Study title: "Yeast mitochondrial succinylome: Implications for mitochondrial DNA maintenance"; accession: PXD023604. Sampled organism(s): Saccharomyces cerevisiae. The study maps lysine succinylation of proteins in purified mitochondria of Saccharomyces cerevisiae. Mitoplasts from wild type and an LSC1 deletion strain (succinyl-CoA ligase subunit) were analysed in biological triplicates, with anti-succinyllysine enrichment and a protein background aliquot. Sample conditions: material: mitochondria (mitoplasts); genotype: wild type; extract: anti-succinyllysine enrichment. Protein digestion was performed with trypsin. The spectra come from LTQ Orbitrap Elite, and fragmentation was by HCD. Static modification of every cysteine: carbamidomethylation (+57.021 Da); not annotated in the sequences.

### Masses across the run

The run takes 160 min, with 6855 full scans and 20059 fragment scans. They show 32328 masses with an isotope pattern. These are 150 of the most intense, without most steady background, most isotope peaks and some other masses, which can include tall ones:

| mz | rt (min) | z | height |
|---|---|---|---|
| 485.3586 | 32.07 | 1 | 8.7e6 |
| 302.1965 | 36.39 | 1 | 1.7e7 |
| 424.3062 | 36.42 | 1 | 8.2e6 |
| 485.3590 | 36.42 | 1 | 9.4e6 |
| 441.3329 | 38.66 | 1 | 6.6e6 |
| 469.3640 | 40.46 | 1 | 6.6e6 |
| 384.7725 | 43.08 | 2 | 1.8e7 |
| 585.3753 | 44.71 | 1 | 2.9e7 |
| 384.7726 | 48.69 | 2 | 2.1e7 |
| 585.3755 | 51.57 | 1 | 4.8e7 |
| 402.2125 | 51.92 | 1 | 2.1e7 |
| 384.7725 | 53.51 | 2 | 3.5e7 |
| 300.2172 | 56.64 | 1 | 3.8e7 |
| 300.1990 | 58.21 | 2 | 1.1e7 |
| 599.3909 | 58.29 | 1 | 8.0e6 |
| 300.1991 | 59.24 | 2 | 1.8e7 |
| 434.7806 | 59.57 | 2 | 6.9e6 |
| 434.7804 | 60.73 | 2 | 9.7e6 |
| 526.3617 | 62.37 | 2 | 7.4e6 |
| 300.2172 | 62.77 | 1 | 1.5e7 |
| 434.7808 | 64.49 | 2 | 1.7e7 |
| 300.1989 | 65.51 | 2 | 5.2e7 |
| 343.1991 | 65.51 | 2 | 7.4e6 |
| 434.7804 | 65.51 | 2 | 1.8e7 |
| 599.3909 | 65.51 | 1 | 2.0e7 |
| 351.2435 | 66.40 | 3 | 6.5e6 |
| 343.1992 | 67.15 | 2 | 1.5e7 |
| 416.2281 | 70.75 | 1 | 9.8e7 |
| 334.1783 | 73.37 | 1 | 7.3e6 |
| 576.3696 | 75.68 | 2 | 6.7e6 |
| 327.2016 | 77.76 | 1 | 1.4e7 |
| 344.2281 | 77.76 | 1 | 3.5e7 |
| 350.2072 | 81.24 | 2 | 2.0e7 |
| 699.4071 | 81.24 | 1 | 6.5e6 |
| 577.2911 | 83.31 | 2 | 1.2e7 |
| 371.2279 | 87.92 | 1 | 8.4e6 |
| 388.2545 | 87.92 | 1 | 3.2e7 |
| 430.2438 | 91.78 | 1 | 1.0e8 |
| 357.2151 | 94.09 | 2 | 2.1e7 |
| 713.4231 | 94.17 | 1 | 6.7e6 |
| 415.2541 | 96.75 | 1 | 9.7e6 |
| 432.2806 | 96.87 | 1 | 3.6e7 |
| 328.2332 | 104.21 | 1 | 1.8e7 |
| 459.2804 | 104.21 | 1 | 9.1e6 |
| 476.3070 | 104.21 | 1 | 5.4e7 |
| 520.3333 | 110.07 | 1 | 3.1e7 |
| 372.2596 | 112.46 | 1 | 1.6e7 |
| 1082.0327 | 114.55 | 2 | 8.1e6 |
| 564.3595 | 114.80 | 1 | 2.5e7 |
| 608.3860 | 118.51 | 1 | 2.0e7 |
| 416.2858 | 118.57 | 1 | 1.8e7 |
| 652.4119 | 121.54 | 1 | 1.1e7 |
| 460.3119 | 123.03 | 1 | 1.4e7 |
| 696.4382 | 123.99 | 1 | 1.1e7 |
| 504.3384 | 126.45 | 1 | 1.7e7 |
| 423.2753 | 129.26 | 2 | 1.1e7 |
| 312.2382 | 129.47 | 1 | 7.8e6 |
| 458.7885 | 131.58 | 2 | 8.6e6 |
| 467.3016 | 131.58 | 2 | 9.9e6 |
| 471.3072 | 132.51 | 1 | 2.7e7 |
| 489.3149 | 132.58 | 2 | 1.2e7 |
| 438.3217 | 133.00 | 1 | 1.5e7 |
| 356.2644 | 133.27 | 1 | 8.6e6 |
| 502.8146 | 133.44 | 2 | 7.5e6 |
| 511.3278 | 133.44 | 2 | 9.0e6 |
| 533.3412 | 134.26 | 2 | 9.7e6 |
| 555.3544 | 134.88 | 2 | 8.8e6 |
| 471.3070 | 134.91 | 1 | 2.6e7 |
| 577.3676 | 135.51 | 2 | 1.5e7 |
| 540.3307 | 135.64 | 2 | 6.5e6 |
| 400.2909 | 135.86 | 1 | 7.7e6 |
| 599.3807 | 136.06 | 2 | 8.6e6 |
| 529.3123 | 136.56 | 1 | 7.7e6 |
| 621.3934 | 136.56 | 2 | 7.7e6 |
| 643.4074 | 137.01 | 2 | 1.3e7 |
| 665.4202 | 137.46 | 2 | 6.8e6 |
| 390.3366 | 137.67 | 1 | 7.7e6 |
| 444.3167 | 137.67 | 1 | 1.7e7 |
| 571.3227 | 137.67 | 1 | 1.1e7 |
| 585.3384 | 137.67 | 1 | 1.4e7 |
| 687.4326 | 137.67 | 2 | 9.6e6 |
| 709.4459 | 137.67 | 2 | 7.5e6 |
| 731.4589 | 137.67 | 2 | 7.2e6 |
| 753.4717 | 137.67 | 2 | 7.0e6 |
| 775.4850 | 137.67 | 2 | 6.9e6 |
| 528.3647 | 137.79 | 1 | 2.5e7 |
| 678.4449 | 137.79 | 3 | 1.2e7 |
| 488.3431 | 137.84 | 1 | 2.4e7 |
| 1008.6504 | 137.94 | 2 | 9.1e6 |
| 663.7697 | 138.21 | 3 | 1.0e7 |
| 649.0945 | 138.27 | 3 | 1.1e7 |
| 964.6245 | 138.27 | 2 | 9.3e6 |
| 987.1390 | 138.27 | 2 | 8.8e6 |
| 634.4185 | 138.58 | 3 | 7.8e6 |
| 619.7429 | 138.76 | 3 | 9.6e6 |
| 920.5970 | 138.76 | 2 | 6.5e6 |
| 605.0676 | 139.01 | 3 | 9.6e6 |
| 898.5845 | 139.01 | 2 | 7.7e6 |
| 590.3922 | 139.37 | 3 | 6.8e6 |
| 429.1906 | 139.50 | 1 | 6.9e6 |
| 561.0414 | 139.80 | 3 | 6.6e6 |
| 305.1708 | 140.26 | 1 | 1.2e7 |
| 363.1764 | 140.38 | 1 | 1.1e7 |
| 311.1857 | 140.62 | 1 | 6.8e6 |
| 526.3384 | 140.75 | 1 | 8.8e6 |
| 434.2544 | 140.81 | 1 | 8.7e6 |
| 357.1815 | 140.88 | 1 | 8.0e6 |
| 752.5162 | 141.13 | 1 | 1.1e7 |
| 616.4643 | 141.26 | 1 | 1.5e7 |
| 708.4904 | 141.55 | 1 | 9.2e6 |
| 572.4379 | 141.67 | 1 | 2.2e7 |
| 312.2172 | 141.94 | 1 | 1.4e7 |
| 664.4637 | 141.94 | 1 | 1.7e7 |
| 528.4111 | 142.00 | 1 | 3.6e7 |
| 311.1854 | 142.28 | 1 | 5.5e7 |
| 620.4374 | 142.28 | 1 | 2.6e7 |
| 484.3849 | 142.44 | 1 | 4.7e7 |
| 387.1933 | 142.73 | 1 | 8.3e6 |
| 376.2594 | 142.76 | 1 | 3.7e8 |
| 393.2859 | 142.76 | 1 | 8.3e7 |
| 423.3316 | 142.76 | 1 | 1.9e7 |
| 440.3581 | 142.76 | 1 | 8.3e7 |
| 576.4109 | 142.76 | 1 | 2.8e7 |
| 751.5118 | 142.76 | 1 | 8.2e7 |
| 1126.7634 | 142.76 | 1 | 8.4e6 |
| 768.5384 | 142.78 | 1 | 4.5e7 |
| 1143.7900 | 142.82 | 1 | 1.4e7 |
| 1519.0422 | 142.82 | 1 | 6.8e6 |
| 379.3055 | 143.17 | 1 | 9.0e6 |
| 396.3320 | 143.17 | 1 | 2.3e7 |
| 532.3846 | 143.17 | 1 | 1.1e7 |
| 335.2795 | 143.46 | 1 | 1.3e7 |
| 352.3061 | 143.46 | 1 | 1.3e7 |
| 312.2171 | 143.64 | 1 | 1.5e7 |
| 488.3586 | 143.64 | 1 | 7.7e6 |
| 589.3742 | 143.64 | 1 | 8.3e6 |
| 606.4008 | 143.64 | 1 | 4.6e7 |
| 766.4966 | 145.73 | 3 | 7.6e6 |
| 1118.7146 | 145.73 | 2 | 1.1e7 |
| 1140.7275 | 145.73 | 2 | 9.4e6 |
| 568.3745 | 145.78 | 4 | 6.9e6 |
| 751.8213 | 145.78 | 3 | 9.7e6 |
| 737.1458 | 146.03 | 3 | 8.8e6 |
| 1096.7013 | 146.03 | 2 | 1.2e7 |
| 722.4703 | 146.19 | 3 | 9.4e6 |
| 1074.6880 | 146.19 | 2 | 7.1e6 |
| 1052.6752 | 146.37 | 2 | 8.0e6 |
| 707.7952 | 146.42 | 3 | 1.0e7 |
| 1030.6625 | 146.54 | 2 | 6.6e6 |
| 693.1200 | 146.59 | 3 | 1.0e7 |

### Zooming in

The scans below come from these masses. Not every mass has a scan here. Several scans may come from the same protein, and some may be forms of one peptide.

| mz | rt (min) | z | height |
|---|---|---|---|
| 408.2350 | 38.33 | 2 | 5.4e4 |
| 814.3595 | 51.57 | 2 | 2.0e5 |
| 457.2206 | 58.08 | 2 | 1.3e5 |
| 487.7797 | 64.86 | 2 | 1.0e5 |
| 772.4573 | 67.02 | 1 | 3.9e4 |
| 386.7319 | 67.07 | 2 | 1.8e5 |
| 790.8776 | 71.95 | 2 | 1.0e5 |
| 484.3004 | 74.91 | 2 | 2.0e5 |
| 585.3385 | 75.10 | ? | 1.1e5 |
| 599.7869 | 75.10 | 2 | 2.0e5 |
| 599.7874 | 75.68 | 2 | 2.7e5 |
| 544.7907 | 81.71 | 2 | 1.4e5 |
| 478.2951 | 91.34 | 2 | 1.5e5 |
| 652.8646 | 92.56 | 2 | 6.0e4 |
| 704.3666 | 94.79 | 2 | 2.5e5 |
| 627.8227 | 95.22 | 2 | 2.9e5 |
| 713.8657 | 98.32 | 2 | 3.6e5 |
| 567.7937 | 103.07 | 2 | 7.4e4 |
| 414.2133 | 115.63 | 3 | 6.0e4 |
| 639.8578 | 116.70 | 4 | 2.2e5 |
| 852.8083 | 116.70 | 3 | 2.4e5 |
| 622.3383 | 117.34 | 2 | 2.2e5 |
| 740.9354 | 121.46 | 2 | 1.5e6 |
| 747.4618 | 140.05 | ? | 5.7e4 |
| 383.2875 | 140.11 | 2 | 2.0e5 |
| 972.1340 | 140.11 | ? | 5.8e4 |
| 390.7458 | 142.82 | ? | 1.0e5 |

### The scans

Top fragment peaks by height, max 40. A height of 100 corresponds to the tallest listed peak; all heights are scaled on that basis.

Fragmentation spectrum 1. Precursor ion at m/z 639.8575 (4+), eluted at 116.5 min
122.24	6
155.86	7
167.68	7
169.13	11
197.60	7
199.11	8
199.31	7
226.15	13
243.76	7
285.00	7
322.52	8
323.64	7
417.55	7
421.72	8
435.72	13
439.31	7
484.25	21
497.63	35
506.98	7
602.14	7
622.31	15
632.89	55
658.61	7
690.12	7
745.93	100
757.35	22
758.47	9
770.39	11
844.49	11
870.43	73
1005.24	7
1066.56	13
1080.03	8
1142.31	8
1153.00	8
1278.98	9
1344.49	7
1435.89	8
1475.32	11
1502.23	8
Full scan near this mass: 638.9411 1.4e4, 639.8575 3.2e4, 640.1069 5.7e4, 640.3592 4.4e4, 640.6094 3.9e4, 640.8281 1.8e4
Marked peaks: 226.15 = int PK; 435.72 = b6++; 484.25 = b7++; 497.63 = y13+++; 632.89 = y11++; 745.93 = y13++; 757.35 = b5; 870.43 = b6; 1066.56 = b8
Best candidate: LHYK[Succinyl]DIPVPEPKPNEILINVK
Certainty: 90%
Alternatives: -

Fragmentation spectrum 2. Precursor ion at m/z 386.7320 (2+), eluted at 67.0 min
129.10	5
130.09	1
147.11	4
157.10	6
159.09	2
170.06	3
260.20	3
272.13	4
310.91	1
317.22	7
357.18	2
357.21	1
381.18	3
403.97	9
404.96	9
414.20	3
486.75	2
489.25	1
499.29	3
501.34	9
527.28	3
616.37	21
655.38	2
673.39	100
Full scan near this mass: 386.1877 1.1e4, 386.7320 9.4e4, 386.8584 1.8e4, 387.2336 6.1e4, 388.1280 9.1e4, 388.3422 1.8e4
Marked peaks: 129.10 = a2; 130.09 = y1-NH3; 147.11 = y1; 157.10 = b2; 260.20 = y2; 272.13 = b3; 317.22 = y3; 357.18 = int GDLA; 501.34 = y5; 616.37 = y6; 655.38 = y7-H2O; 673.39 = y7
Best candidate: VGDLAGIK
Certainty: 99%
Alternatives: -

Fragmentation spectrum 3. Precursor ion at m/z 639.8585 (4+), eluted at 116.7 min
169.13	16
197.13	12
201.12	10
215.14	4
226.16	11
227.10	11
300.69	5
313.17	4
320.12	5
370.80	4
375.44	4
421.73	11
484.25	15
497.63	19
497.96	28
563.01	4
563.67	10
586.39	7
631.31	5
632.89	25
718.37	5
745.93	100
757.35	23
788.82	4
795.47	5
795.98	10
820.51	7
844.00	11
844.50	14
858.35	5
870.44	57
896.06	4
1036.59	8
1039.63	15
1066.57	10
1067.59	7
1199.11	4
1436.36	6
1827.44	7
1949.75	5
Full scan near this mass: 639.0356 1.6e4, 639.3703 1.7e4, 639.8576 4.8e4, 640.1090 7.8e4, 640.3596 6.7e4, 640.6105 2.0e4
Same precursor as scan 1 and at about the same time. Shared peaks include that scan's b5, b6, b7++, b8, y11++, y13++ and y13+++.
Marked peaks: 169.13 = int PV-CO; 197.13 = int PV; 226.16 = int PK; 227.10 = int PE; 484.25 = b7++; 497.63 = y13+++; 497.96 = y13+++ isotope; 563.01 = y15+++; 586.39 = y5; 632.89 = y11++; 745.93 = y13++; 757.35 = b5; 795.47 = y14++; 844.00 = y15++; 844.50 = y15++ isotope; 870.44 = b6; 1039.63 = y9; 1066.57 = b8
Best candidate: LHYK[Succinyl]DIPVPEPKPNEILINVK
Certainty: 90%
Alternatives: -

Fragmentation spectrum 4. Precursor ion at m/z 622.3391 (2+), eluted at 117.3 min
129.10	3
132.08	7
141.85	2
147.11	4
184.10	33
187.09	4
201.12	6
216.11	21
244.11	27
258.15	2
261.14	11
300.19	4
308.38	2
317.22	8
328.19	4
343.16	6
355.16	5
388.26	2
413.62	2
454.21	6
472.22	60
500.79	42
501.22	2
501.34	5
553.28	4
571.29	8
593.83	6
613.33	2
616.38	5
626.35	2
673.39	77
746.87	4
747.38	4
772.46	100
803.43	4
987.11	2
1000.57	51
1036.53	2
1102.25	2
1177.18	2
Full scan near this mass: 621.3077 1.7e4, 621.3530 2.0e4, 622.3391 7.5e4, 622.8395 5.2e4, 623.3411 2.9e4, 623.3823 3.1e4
Compared with scan 2, this peptide measures about 471.21 Da heavier. Shared peaks include scan 2's y1, y3, y5, y6 and y7.
Marked peaks: 129.10 = y1-H2O; 147.11 = y1; 216.11 = a2; 244.11 = b2; 300.19 = y3-NH3; 317.22 = y3; 328.19 = y7-H2O++; 388.26 = y4; 454.21 = b3-H2O; 472.22 = b3; 500.79 = y9++; 501.34 = y5; 553.28 = b4-H2O; 571.29 = b4; 593.83 = y10++; 613.33 = p-H2O++; 616.38 = y6; 673.39 = y7; 772.46 = y8; 1000.57 = y9
Best candidate: GWK[Succinyl]VGDLAGIK
Certainty: 99%
Alternatives: -

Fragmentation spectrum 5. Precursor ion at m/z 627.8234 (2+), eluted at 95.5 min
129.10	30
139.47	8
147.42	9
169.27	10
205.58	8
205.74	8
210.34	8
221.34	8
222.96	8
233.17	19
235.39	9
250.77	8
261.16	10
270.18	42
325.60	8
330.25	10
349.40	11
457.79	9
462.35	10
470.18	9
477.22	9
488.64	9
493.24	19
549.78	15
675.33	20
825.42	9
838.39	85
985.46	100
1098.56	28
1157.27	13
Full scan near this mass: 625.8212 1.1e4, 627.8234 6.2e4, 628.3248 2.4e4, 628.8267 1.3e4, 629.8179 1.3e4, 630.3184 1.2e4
Marked peaks: 129.10 = a2; 233.17 = int IF-CO; 261.16 = int IF; 270.18 = b3; 493.24 = y7++; 549.78 = y8++; 675.33 = y5; 838.39 = y6; 985.46 = y7; 1098.56 = y8
Best candidate: GVIFYENK[Succinyl]GK
Certainty: 60%
Alternatives: GVIFYENKGK[Succinyl] (30%)
The site of the modification is ambiguous.

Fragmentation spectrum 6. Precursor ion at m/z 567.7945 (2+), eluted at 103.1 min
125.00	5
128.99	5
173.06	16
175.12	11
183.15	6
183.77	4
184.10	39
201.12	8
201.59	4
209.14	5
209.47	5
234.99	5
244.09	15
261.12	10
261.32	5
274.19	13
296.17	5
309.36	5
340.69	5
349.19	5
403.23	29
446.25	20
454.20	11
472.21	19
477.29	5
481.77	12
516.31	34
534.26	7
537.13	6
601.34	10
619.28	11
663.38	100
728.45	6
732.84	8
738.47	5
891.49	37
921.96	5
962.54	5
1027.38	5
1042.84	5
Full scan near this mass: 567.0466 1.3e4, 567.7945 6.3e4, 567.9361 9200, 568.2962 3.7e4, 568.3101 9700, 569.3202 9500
Marked peaks: 173.06 = b2; 175.12 = y1; 244.09 = b3; 274.19 = y2; 403.23 = y3; 446.25 = y6++; 454.20 = b4-H2O; 472.21 = b4; 481.77 = y7++; 516.31 = y4; 619.28 = b5; 663.38 = y5; 891.49 = y6; 962.54 = y7
Best candidate: DGAK[Succinyl]FIEVR
Certainty: 99%
Alternatives: -

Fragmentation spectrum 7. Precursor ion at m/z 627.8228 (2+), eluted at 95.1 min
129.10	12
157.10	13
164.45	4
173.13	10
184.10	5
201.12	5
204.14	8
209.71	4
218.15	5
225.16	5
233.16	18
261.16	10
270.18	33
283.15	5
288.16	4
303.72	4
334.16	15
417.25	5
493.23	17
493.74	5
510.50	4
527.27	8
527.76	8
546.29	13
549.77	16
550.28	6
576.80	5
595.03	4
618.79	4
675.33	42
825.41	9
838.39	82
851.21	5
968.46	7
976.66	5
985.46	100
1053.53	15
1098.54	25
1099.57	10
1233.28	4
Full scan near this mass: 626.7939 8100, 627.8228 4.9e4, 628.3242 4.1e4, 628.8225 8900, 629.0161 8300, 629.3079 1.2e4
Marked peaks: 129.10 = a2; 157.10 = b2; 204.14 = y2; 233.16 = int IF-CO; 261.16 = int IF; 270.18 = b3; 417.25 = b4; 493.23 = y7++; 546.29 = y4; 549.77 = y8++; 675.33 = y5; 838.39 = y6; 985.46 = y7; 1098.54 = y8
Best candidate: GVIFYENK[Succinyl]GK
Certainty: 95%
Alternatives: -

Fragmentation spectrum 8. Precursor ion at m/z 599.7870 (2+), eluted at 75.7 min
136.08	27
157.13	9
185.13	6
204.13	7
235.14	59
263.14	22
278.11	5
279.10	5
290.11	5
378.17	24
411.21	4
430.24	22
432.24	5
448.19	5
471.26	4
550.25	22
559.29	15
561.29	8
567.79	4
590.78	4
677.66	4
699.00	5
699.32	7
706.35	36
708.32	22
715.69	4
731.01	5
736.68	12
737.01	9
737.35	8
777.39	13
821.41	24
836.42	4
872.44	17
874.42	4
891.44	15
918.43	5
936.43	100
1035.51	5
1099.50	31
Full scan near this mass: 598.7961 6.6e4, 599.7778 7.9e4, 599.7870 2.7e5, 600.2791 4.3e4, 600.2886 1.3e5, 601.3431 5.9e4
Marked peaks: 136.08 = Y immonium; 204.13 = y2; 235.14 = a2; 263.14 = b2; 279.10 = int YD; 378.17 = b3; 411.21 = y6++; 432.24 = y3; 550.25 = y8++; 561.29 = y4; 567.79 = p-CH4SO++; 590.78 = p-H2O++; 708.32 = y5; 821.41 = y6; 872.44 = y7-CH4SO; 918.43 = y7-H2O; 936.43 = y7; 1099.50 = y8
Best candidate: VYDLM[Oxidation]EK[Succinyl]GK
Certainty: 90%
Alternatives: VYDLM[Oxidation]EKGK[Succinyl] (10%)
The site of the modification is ambiguous.

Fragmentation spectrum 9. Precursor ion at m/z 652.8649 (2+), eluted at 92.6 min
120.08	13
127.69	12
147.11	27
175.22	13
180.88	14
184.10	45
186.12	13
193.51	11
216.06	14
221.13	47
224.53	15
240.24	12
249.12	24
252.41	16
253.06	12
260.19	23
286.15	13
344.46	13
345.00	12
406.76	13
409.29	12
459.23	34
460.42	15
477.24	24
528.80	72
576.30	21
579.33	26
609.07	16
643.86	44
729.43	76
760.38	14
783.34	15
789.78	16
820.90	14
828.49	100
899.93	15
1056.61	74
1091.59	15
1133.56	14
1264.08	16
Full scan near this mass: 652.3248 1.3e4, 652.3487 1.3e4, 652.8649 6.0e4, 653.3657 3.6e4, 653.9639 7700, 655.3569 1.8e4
Marked peaks: 120.08 = F immonium; 147.11 = y1; 221.13 = a2; 249.12 = b2; 260.19 = y2; 459.23 = b3-H2O; 477.24 = b3; 528.80 = y8++; 576.30 = b4; 579.33 = y9++; 643.86 = p-H2O++; 729.43 = y6; 828.49 = y7; 1056.61 = y8
Best candidate: FTK[Succinyl]VNNQLIK
Certainty: 90%
Alternatives: -

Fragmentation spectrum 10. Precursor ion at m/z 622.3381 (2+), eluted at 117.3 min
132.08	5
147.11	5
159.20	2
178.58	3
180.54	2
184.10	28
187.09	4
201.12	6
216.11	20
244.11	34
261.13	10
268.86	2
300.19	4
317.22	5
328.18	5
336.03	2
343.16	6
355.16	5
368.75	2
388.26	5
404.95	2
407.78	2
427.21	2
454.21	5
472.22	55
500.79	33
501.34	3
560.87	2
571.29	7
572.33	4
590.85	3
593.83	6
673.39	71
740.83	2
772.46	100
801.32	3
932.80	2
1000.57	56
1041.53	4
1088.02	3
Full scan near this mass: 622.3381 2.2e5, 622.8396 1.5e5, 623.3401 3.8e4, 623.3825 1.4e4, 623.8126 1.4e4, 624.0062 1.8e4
The same precursor as scan 4 and at about the same time. Shared peaks include that scan's y3, y4, y5, y7, y8, y9, y9++ and y10++.
Marked peaks: 147.11 = y1; 216.11 = a2; 244.11 = b2; 300.19 = y3-NH3; 317.22 = y3; 328.18 = int K[Succinyl]V; 388.26 = y4; 454.21 = b3-H2O; 472.22 = b3; 500.79 = y9++; 501.34 = y5; 571.29 = b4; 593.83 = y10++; 673.39 = y7; 772.46 = y8; 1000.57 = y9
Best candidate: GWK[Succinyl]VGDLAGIK
Certainty: 99%
Alternatives: -

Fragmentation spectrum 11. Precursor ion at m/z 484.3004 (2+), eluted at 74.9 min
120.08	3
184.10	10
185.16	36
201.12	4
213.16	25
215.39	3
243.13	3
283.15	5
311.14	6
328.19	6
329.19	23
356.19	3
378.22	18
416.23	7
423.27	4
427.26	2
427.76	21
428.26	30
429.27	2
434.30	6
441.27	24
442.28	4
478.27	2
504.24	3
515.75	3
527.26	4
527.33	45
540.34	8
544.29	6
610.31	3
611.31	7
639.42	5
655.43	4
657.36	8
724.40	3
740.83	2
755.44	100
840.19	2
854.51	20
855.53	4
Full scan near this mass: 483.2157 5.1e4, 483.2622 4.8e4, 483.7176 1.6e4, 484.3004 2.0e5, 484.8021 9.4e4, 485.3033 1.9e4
Marked peaks: 185.16 = a2; 213.16 = b2; 328.19 = int VK[Succinyl]; 329.19 = y3; 378.22 = y6++; 427.76 = y7++; 428.26 = y4; 441.27 = b3; 527.33 = y5; 540.34 = b4; 755.44 = y6; 854.51 = y7
Best candidate: IVK[Succinyl]VVGPR
Certainty: 99%
Alternatives: -

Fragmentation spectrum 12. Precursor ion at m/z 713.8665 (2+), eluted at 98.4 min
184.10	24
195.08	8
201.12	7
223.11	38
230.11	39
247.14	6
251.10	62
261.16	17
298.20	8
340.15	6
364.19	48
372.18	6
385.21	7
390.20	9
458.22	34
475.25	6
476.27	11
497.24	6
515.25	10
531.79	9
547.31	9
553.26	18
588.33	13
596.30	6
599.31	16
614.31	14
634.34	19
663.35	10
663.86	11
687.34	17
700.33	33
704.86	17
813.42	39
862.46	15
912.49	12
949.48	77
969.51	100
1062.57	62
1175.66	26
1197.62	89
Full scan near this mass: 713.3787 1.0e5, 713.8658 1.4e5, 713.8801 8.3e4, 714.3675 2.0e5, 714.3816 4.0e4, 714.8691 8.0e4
Marked peaks: 230.11 = b2; 261.16 = y2; 372.18 = y3-H2O; 385.21 = int K[Succinyl]GV; 390.20 = y3; 458.22 = b3; 497.24 = b4-H2O; 515.25 = b4; 553.26 = y4; 596.30 = b5-H2O; 599.31 = y9++; 614.31 = b5; 663.35 = y10++; 700.33 = y5; 704.86 = p-H2O++; 813.42 = y6; 912.49 = y7; 969.51 = y8; 1197.62 = y9
Best candidate: TQK[Succinyl]GVIFYENK
Certainty: 99%
Alternatives: -

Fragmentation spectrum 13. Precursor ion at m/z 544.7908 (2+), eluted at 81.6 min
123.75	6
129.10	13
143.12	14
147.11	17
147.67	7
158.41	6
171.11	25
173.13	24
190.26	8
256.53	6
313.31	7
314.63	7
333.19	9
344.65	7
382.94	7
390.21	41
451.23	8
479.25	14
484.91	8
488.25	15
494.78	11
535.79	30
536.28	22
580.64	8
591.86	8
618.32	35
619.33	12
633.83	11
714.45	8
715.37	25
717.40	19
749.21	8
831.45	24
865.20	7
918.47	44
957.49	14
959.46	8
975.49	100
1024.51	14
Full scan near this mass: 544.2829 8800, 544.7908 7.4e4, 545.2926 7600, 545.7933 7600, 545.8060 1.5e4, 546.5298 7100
Marked peaks: 129.10 = y1-H2O; 143.12 = a2; 147.11 = y1; 171.11 = b2; 333.19 = y2; 390.21 = y3; 451.23 = y7-NH3++; 479.25 = y8-H2O++; 488.25 = y8++; 535.79 = p-H2O++; 536.28 = p-NH3++; 618.32 = y4; 717.40 = y5; 831.45 = y6; 918.47 = y7; 957.49 = y8-H2O; 975.49 = y8
Best candidate: LGSNVK[Succinyl]GWK
Certainty: 99%
Alternatives: -

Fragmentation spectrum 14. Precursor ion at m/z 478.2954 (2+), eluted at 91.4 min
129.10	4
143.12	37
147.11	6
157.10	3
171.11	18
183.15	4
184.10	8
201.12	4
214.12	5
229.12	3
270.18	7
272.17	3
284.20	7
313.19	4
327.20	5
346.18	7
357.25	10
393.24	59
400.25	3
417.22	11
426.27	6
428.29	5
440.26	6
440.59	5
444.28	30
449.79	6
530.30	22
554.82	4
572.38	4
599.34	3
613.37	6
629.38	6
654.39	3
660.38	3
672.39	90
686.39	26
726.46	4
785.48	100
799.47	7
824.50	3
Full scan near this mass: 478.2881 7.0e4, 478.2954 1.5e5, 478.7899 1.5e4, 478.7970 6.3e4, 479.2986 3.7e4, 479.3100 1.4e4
Marked peaks: 129.10 = y1-H2O; 143.12 = a2; 147.11 = y1; 171.11 = b2; 284.20 = b3; 357.25 = y3; 393.24 = y6++; 426.27 = y4-H2O; 444.28 = y4; 449.79 = y7++; 599.34 = b5; 672.39 = y5; 785.48 = y6
Best candidate: GLIK[Succinyl]SPIK
Certainty: 99%
Alternatives: -

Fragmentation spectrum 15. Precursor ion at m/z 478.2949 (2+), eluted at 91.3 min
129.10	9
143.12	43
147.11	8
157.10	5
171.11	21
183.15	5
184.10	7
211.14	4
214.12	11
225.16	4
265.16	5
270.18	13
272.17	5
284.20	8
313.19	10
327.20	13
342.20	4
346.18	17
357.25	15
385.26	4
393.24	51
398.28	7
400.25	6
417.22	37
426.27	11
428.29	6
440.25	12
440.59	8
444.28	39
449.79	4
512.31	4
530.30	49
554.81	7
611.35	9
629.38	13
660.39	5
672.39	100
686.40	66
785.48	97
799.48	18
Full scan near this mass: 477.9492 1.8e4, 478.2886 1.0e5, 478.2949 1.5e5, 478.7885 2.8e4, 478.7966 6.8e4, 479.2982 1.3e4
Same precursor as scan 14 and at about the same time. Shared peaks include scan 14's b3, y1, y3, y4, y5, y6, y6++ and y7++.
Marked peaks: 129.10 = y1-H2O; 143.12 = a2; 147.11 = y1; 171.11 = b2; 183.15 = int PI-CO; 211.14 = int PI; 284.20 = b3; 342.20 = int IK[Succinyl]; 357.25 = y3; 393.24 = y6++; 426.27 = y4-H2O; 444.28 = y4; 449.79 = y7++; 512.31 = b4; 672.39 = y5; 785.48 = y6
Best candidate: GLIK[Succinyl]SPIK
Certainty: 99%
Alternatives: -

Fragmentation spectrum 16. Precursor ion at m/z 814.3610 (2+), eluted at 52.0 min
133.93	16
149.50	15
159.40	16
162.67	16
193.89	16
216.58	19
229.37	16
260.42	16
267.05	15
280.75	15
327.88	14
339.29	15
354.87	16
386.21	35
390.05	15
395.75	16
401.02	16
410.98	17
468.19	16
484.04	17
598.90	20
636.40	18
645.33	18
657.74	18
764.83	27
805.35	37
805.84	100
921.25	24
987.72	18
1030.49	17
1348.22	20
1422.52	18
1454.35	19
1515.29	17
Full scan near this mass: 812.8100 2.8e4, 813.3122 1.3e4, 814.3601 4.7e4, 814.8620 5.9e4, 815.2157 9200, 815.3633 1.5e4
Marked peaks: none made
Best candidate: unassigned

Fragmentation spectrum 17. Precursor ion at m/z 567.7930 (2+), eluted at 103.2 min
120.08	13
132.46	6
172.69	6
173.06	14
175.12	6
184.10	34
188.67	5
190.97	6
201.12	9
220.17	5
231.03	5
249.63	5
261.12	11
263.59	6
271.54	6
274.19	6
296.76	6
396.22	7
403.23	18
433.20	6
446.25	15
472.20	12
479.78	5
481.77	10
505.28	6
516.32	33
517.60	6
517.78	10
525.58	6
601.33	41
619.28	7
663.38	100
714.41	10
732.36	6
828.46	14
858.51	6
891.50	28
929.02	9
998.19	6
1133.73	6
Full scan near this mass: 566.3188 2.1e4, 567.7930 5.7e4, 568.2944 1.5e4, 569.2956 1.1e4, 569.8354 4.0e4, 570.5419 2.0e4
Same precursor as scan 6 and at about the same time. The peaks in common include that scan's y1, y2, y3, y4, y5, y6, y6++ and y7++.
Marked peaks: 120.08 = F immonium; 173.06 = b2; 175.12 = y1; 274.19 = y2; 403.23 = y3; 446.25 = y6++; 472.20 = b4; 481.77 = y7++; 516.32 = y4; 619.28 = b5; 663.38 = y5; 732.36 = b6; 891.50 = y6
Best candidate: DGAK[Succinyl]FIEVR
Certainty: 99%
Alternatives: -

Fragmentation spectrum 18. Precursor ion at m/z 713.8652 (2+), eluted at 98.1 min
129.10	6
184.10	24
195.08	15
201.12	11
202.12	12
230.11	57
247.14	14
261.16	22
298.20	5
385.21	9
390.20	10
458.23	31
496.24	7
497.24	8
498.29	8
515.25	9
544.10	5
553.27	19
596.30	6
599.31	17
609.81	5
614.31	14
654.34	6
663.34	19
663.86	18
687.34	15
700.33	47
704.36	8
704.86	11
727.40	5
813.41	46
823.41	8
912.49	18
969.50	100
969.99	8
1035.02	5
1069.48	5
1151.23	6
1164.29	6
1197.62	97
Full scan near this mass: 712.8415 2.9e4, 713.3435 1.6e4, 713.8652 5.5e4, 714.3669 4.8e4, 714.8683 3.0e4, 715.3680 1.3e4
Same precursor as scan 12 and at about the same time. Recurring here: that scan's y4, y5, y6, y7, y8, y9, y9++ and y10++.
Marked peaks: 129.10 = y1-H2O; 202.12 = a2; 230.11 = b2; 261.16 = y2; 385.21 = int K[Succinyl]GV; 390.20 = y3; 458.23 = b3; 498.29 = int K[Succinyl]GVI; 515.25 = b4; 553.27 = y4; 596.30 = b5-H2O; 599.31 = y9++; 614.31 = b5; 654.34 = y10-H2O++; 663.34 = y10++; 700.33 = y5; 704.86 = p-H2O++; 727.40 = b6; 813.41 = y6; 912.49 = y7; 969.50 = y8; 1197.62 = y9
Best candidate: TQK[Succinyl]GVIFYENK
Certainty: 99%
Alternatives: -

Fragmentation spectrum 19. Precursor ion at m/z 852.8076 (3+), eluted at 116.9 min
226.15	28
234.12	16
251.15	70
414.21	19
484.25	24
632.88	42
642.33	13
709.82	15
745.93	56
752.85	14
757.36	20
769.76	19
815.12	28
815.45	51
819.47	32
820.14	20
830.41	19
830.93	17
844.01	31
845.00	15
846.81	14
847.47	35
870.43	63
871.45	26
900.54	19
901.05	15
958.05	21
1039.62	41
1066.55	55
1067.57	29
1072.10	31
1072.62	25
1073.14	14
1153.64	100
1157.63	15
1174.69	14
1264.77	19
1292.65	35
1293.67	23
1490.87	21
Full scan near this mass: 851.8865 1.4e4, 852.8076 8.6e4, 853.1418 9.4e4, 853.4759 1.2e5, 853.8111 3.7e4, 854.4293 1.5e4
The same neutral mass as scan 1, at another charge and at about the same time. Recurring here: scan 1's b5, b6, b7++, b8, y11++ and y13++.
Marked peaks: 226.15 = int PK; 251.15 = b2; 414.21 = b3; 484.25 = b7++; 632.88 = y11++; 642.33 = b4; 745.93 = y13++; 757.36 = b5; 846.81 = p-H2O+++; 870.43 = b6; 900.54 = y16++; 958.05 = y17++; 1039.62 = y9; 1066.55 = b8; 1072.10 = y18++; 1153.64 = y19++; 1264.77 = y11; 1292.65 = b10; 1490.87 = y13
Best candidate: LHYK[Succinyl]DIPVPEPKPNEILINVK
Certainty: 90%
Alternatives: -

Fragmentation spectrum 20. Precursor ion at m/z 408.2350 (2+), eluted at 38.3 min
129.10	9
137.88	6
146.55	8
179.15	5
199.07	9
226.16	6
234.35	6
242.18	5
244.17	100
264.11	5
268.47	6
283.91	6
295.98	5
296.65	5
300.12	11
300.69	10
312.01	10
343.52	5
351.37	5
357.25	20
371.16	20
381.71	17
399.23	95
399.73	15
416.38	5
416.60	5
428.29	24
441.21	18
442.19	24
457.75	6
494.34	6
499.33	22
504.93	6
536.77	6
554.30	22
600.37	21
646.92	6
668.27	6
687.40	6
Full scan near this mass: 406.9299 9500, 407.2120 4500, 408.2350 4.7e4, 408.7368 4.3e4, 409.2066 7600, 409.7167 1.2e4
Marked peaks: 129.10 = y1-H2O; 199.07 = b2-NH3; 226.16 = y2-H2O; 244.17 = y2; 300.12 = b3-NH3; 300.69 = y6++; 357.25 = y3; 371.16 = b4-NH3; 399.23 = p-H2O++; 399.73 = p-NH3++; 428.29 = y4; 441.21 = b5-H2O; 442.19 = b5-NH3; 499.33 = y5; 554.30 = b6-H2O; 600.37 = y6; 687.40 = y7
Best candidate: QSTAAIPK
Certainty: 99%
Alternatives: -

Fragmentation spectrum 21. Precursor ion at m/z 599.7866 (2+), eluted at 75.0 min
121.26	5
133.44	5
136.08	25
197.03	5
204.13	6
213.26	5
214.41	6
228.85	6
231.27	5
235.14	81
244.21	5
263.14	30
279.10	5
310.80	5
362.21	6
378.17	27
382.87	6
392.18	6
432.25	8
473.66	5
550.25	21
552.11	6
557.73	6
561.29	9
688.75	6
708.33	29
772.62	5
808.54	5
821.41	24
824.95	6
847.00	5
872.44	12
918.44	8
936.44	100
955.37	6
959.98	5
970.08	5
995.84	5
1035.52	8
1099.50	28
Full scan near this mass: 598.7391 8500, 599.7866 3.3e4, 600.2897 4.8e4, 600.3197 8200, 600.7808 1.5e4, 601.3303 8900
Same precursor as scan 8. The peaks in common include that scan's y2, y3, y4, y5, y6, y7, y8 and y8++.
Marked peaks: 136.08 = Y immonium; 204.13 = y2; 235.14 = a2; 263.14 = b2; 279.10 = int YD; 378.17 = b3; 392.18 = int YDL; 432.25 = y3; 550.25 = y8++; 561.29 = y4; 708.33 = y5; 821.41 = y6; 872.44 = y7-CH4SO; 918.44 = y7-H2O; 936.44 = y7; 1099.50 = y8
Best candidate: VYDLM[Oxidation]EK[Succinyl]GK
Certainty: 85%
Alternatives: VYDLM[Oxidation]EKGK[Succinyl] (15%)
The site of the modification is ambiguous.

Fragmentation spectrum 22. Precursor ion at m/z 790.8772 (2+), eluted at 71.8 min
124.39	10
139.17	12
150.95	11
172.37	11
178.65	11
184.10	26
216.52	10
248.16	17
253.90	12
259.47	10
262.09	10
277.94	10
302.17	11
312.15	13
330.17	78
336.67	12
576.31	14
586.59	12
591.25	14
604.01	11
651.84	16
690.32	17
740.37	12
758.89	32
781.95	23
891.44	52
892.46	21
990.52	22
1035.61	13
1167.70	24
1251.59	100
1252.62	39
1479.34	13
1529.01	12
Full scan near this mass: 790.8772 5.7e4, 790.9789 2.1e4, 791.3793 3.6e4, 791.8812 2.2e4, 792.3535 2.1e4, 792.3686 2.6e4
Marked peaks: 248.16 = y2; 262.09 = int NM[Oxidation]; 302.17 = a2; 312.15 = b2-H2O; 330.17 = b2; 576.31 = y5; 591.25 = b4; 690.32 = b5; 891.44 = y8; 990.52 = y9; 1251.59 = y11
Best candidate: TK[Succinyl]NM[Oxidation]VSDIQEATK
Certainty: 90%
Alternatives: -

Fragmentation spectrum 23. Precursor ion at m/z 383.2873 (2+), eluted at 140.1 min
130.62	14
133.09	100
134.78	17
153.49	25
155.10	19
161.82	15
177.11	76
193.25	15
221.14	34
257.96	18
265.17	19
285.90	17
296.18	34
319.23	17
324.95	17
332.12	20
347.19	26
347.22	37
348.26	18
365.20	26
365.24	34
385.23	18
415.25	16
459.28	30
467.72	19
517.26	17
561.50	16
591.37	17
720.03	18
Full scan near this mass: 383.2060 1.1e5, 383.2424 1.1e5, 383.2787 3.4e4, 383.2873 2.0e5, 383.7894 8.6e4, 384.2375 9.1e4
Marked peaks: none made
Best candidate: unidentified

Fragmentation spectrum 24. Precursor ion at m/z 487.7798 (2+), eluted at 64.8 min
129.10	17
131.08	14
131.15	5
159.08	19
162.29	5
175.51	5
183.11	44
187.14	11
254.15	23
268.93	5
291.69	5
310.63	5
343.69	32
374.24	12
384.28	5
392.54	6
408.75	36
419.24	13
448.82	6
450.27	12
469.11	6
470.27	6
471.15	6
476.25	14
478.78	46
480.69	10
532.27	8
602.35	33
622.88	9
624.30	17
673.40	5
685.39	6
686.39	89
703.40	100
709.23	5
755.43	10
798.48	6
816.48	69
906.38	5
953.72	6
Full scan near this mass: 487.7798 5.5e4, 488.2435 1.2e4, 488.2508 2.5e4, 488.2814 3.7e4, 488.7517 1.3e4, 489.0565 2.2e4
Marked peaks: 129.10 = y1-H2O; 131.08 = a2; 159.08 = b2; 254.15 = b3-H2O; 374.24 = y3; 408.75 = y6++; 450.27 = y7-H2O++; 478.78 = p-H2O++; 602.35 = y4; 685.39 = y5-H2O; 703.40 = y5; 816.48 = y6
Best candidate: GTLTK[Succinyl]NLK
Certainty: 80%
Alternatives: -

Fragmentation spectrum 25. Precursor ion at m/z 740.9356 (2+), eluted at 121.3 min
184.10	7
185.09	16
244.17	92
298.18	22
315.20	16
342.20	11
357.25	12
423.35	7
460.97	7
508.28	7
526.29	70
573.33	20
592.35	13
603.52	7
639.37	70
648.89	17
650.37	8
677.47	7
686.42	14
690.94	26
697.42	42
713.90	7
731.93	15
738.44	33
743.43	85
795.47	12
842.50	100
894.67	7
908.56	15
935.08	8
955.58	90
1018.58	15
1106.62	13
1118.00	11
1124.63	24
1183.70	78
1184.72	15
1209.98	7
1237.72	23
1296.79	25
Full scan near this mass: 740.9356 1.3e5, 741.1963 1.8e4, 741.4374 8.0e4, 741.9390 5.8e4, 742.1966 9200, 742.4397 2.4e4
Marked peaks: 185.09 = b2; 244.17 = y2; 298.18 = b3; 342.20 = int IK[Succinyl]; 357.25 = y3; 508.28 = b4-H2O; 526.29 = b4; 573.33 = y5; 592.35 = y10++; 639.37 = b5; 648.89 = y11++; 686.42 = y6; 697.42 = y12++; 731.93 = p-H2O++; 738.44 = b6; 743.43 = y7; 795.47 = b7; 842.50 = y8; 908.56 = b8; 955.58 = y9; 1106.62 = b10-H2O; 1124.63 = b10; 1183.70 = y10; 1237.72 = b11; 1296.79 = y11
Best candidate: SPIK[Succinyl]IVGLSELPK
Certainty: 99%
Alternatives: -

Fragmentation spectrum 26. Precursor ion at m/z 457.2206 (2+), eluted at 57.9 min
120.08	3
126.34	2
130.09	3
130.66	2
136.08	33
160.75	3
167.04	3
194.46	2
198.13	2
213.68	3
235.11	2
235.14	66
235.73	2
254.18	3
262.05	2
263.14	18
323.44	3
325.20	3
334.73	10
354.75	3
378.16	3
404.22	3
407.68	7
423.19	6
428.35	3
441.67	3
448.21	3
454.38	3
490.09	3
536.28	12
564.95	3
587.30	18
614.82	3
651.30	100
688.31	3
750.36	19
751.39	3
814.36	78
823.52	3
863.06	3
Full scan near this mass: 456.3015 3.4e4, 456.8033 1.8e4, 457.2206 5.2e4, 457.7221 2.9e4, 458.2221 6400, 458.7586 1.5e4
Relative to scan 21, this peptide measures about 285.13 Da lighter. The peaks in common include scan 21's b2 and b3. Moved by the same mass, divided by the ion's charge: scan 21's y5 to 423.19 (y3 here), y6 to 536.28 (y4 here), y7 to 651.30 (y5 here), y8 to 814.36 (y6 here), y8++ to 407.68 (y6++ here).
Marked peaks: 130.09 = y1-NH3; 136.08 = Y immonium; 235.14 = a2; 263.14 = b2; 378.16 = b3; 407.68 = y6++; 423.19 = y3; 448.21 = p-H2O++; 536.28 = y4; 587.30 = y5-CH4SO; 651.30 = y5; 750.36 = y6-CH4SO; 814.36 = y6
Best candidate: VYDLM[Oxidation]EK
Certainty: 95%
Alternatives: -

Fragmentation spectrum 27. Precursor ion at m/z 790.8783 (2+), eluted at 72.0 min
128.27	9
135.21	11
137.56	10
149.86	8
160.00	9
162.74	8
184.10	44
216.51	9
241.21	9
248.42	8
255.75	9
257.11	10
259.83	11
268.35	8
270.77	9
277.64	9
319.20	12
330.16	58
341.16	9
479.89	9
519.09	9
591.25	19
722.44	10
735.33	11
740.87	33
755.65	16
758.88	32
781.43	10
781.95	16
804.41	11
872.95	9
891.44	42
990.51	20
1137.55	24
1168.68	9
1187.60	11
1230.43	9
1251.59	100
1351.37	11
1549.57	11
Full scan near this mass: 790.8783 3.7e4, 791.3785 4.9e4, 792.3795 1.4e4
Same precursor as scan 22 and at about the same time. The peaks in common include scan 22's b2, b4, y8, y9 and y11.
Marked peaks: 319.20 = y3; 330.16 = b2; 591.25 = b4; 758.88 = p-CH4SO++; 804.41 = y7; 891.44 = y8; 990.51 = y9; 1137.55 = y10; 1187.60 = y11-CH4SO; 1251.59 = y11
Best candidate: TK[Succinyl]NM[Oxidation]VSDIQEATK
Certainty: 99%
Alternatives: -

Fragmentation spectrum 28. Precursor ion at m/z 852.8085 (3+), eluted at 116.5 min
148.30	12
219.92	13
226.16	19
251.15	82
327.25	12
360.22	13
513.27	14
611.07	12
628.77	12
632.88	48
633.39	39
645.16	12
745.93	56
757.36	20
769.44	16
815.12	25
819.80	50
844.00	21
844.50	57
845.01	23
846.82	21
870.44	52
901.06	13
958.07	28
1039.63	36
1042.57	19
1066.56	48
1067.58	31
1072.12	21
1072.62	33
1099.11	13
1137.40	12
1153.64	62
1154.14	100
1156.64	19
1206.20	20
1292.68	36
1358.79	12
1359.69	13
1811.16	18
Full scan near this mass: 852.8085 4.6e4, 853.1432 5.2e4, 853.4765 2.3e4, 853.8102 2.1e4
Same neutral mass as scan 3, at another charge and at about the same time. Shared peaks include that scan's b5, b6, b8, y9, y11++, y13++ and y15++.
Marked peaks: 226.16 = int PK; 251.15 = b2; 360.22 = y3; 632.88 = y11++; 745.93 = y13++; 757.36 = b5; 815.12 = y20+++; 844.00 = y15++; 846.82 = p-H2O+++; 870.44 = b6; 958.07 = y17++; 1039.63 = y9; 1042.57 = b17++; 1066.56 = b8; 1072.12 = y18++; 1072.62 = y18++ isotope; 1099.11 = b18++; 1153.64 = y19++; 1154.14 = y19++ isotope; 1292.68 = b10
Best candidate: LHYK[Succinyl]DIPVPEPKPNEILINVK
Certainty: 90%
Alternatives: -

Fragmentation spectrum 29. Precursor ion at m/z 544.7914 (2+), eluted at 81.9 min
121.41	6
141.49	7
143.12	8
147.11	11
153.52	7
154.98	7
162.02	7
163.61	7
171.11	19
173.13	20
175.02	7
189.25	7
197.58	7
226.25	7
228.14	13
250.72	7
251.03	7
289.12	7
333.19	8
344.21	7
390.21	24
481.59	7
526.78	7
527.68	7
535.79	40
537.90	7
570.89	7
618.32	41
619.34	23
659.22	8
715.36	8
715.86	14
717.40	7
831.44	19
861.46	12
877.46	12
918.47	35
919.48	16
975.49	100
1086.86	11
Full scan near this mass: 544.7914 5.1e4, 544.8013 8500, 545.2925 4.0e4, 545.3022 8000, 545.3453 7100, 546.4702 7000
The same precursor as scan 13 and at about the same time. Recurring here: scan 13's y1, y2, y3, y4, y5, y6, y7 and y8.
Marked peaks: 143.12 = a2; 147.11 = y1; 171.11 = b2; 333.19 = y2; 390.21 = y3; 535.79 = p-H2O++; 618.32 = y4; 717.40 = y5; 831.44 = y6; 918.47 = y7; 975.49 = y8
Best candidate: LGSNVK[Succinyl]GWK
Certainty: 99%
Alternatives: -

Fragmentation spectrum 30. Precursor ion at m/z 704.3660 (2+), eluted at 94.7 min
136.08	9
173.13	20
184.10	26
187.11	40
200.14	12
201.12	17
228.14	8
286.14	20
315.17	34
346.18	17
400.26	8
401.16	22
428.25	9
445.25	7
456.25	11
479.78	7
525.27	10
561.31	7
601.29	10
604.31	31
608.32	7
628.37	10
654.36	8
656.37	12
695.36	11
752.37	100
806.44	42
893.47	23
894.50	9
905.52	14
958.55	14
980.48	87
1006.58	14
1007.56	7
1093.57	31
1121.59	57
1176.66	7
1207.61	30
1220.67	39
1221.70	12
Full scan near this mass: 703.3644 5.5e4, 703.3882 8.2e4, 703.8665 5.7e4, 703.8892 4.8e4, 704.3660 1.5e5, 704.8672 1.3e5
Marked peaks: 136.08 = Y immonium; 173.13 = a2; 200.14 = int IN-CO; 201.12 = b2; 228.14 = int IN; 286.14 = int K[Succinyl]G; 315.17 = b3; 346.18 = y3; 428.25 = b4; 445.25 = y4; 604.31 = y10++; 608.32 = y5; 656.37 = b5; 695.36 = p-H2O++; 752.37 = y7; 980.48 = y8; 1093.57 = y9; 1207.61 = y10
Best candidate: SINIK[Succinyl]GSYVGNR
Certainty: 99%
Alternatives: -

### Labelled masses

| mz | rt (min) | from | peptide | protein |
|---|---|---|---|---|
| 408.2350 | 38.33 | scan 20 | QSTAAIPK | ADH3 |
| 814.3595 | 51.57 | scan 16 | unknown | - |
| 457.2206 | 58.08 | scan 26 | VYDLM[Oxidation]EK | ADH3 |
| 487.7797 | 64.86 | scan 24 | GTLTK[Succinyl]NLK (uncertain) | RPL9A (or a close relative), if the peptide is right |
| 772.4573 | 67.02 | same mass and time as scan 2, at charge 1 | VGDLAGIK | ADH3 |
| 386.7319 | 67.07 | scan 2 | VGDLAGIK | ADH3 |
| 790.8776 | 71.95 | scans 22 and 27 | TK[Succinyl]NM[Oxidation]VSDIQEATK | ADH3 |
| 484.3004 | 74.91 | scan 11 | IVK[Succinyl]VVGPR | RPL9A (or a close relative) |
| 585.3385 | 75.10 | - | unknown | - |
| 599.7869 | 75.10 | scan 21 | VYDLM[Oxidation]EK[Succinyl]GK (site uncertain) | ADH3 |
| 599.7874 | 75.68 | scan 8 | VYDLM[Oxidation]EK[Succinyl]GK (site uncertain) | ADH3 |
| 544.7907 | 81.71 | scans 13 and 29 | LGSNVK[Succinyl]GWK | ADH3 (or a close relative) |
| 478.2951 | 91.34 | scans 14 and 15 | GLIK[Succinyl]SPIK | ADH3 |
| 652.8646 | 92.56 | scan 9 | FTK[Succinyl]VNNQLIK | RPL9A (or a close relative) |
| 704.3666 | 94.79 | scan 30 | SINIK[Succinyl]GSYVGNR | ADH3 |
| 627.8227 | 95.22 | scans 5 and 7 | GVIFYENK[Succinyl]GK | ADH3 |
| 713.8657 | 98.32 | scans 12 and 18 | TQK[Succinyl]GVIFYENK | ADH3 |
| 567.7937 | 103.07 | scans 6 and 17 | DGAK[Succinyl]FIEVR | RPL9A (or a close relative) |
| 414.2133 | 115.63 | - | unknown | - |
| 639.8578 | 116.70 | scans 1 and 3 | LHYK[Succinyl]DIPVPEPKPNEILINVK | ADH3 |
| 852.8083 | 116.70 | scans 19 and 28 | LHYK[Succinyl]DIPVPEPKPNEILINVK | ADH3 |
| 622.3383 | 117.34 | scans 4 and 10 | GWK[Succinyl]VGDLAGIK | ADH3 |
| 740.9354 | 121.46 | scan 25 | SPIK[Succinyl]IVGLSELPK | ADH3 |
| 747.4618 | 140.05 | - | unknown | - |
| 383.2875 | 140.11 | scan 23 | unknown | - |
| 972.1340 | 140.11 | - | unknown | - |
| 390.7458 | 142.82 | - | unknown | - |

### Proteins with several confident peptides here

- Scans 1, 2, 3, 4, 5, 7, 8, 10, 12, 13, 14, 15, 18, 19, 20, 21, 22, 25, 26, 27, 28, 29 and 30: 13 peptides of Alcohol dehydrogenase 3, mitochondrial (ADH3, P07246). These scans cover residues 25-66, 103-119, 252-264, 315-326 and 339-364 of its 375 residues. 1 of the peptides could also come from a close relative.
- Scans 6, 9, 11 and 17: 3 peptides of Large ribosomal subunit protein uL6A (RPL9A, P05738). These scans cover residues 24-31, 45-54 and 107-115 of its 191 residues. Each could also come from a close relative. Scan 24 may belong here too.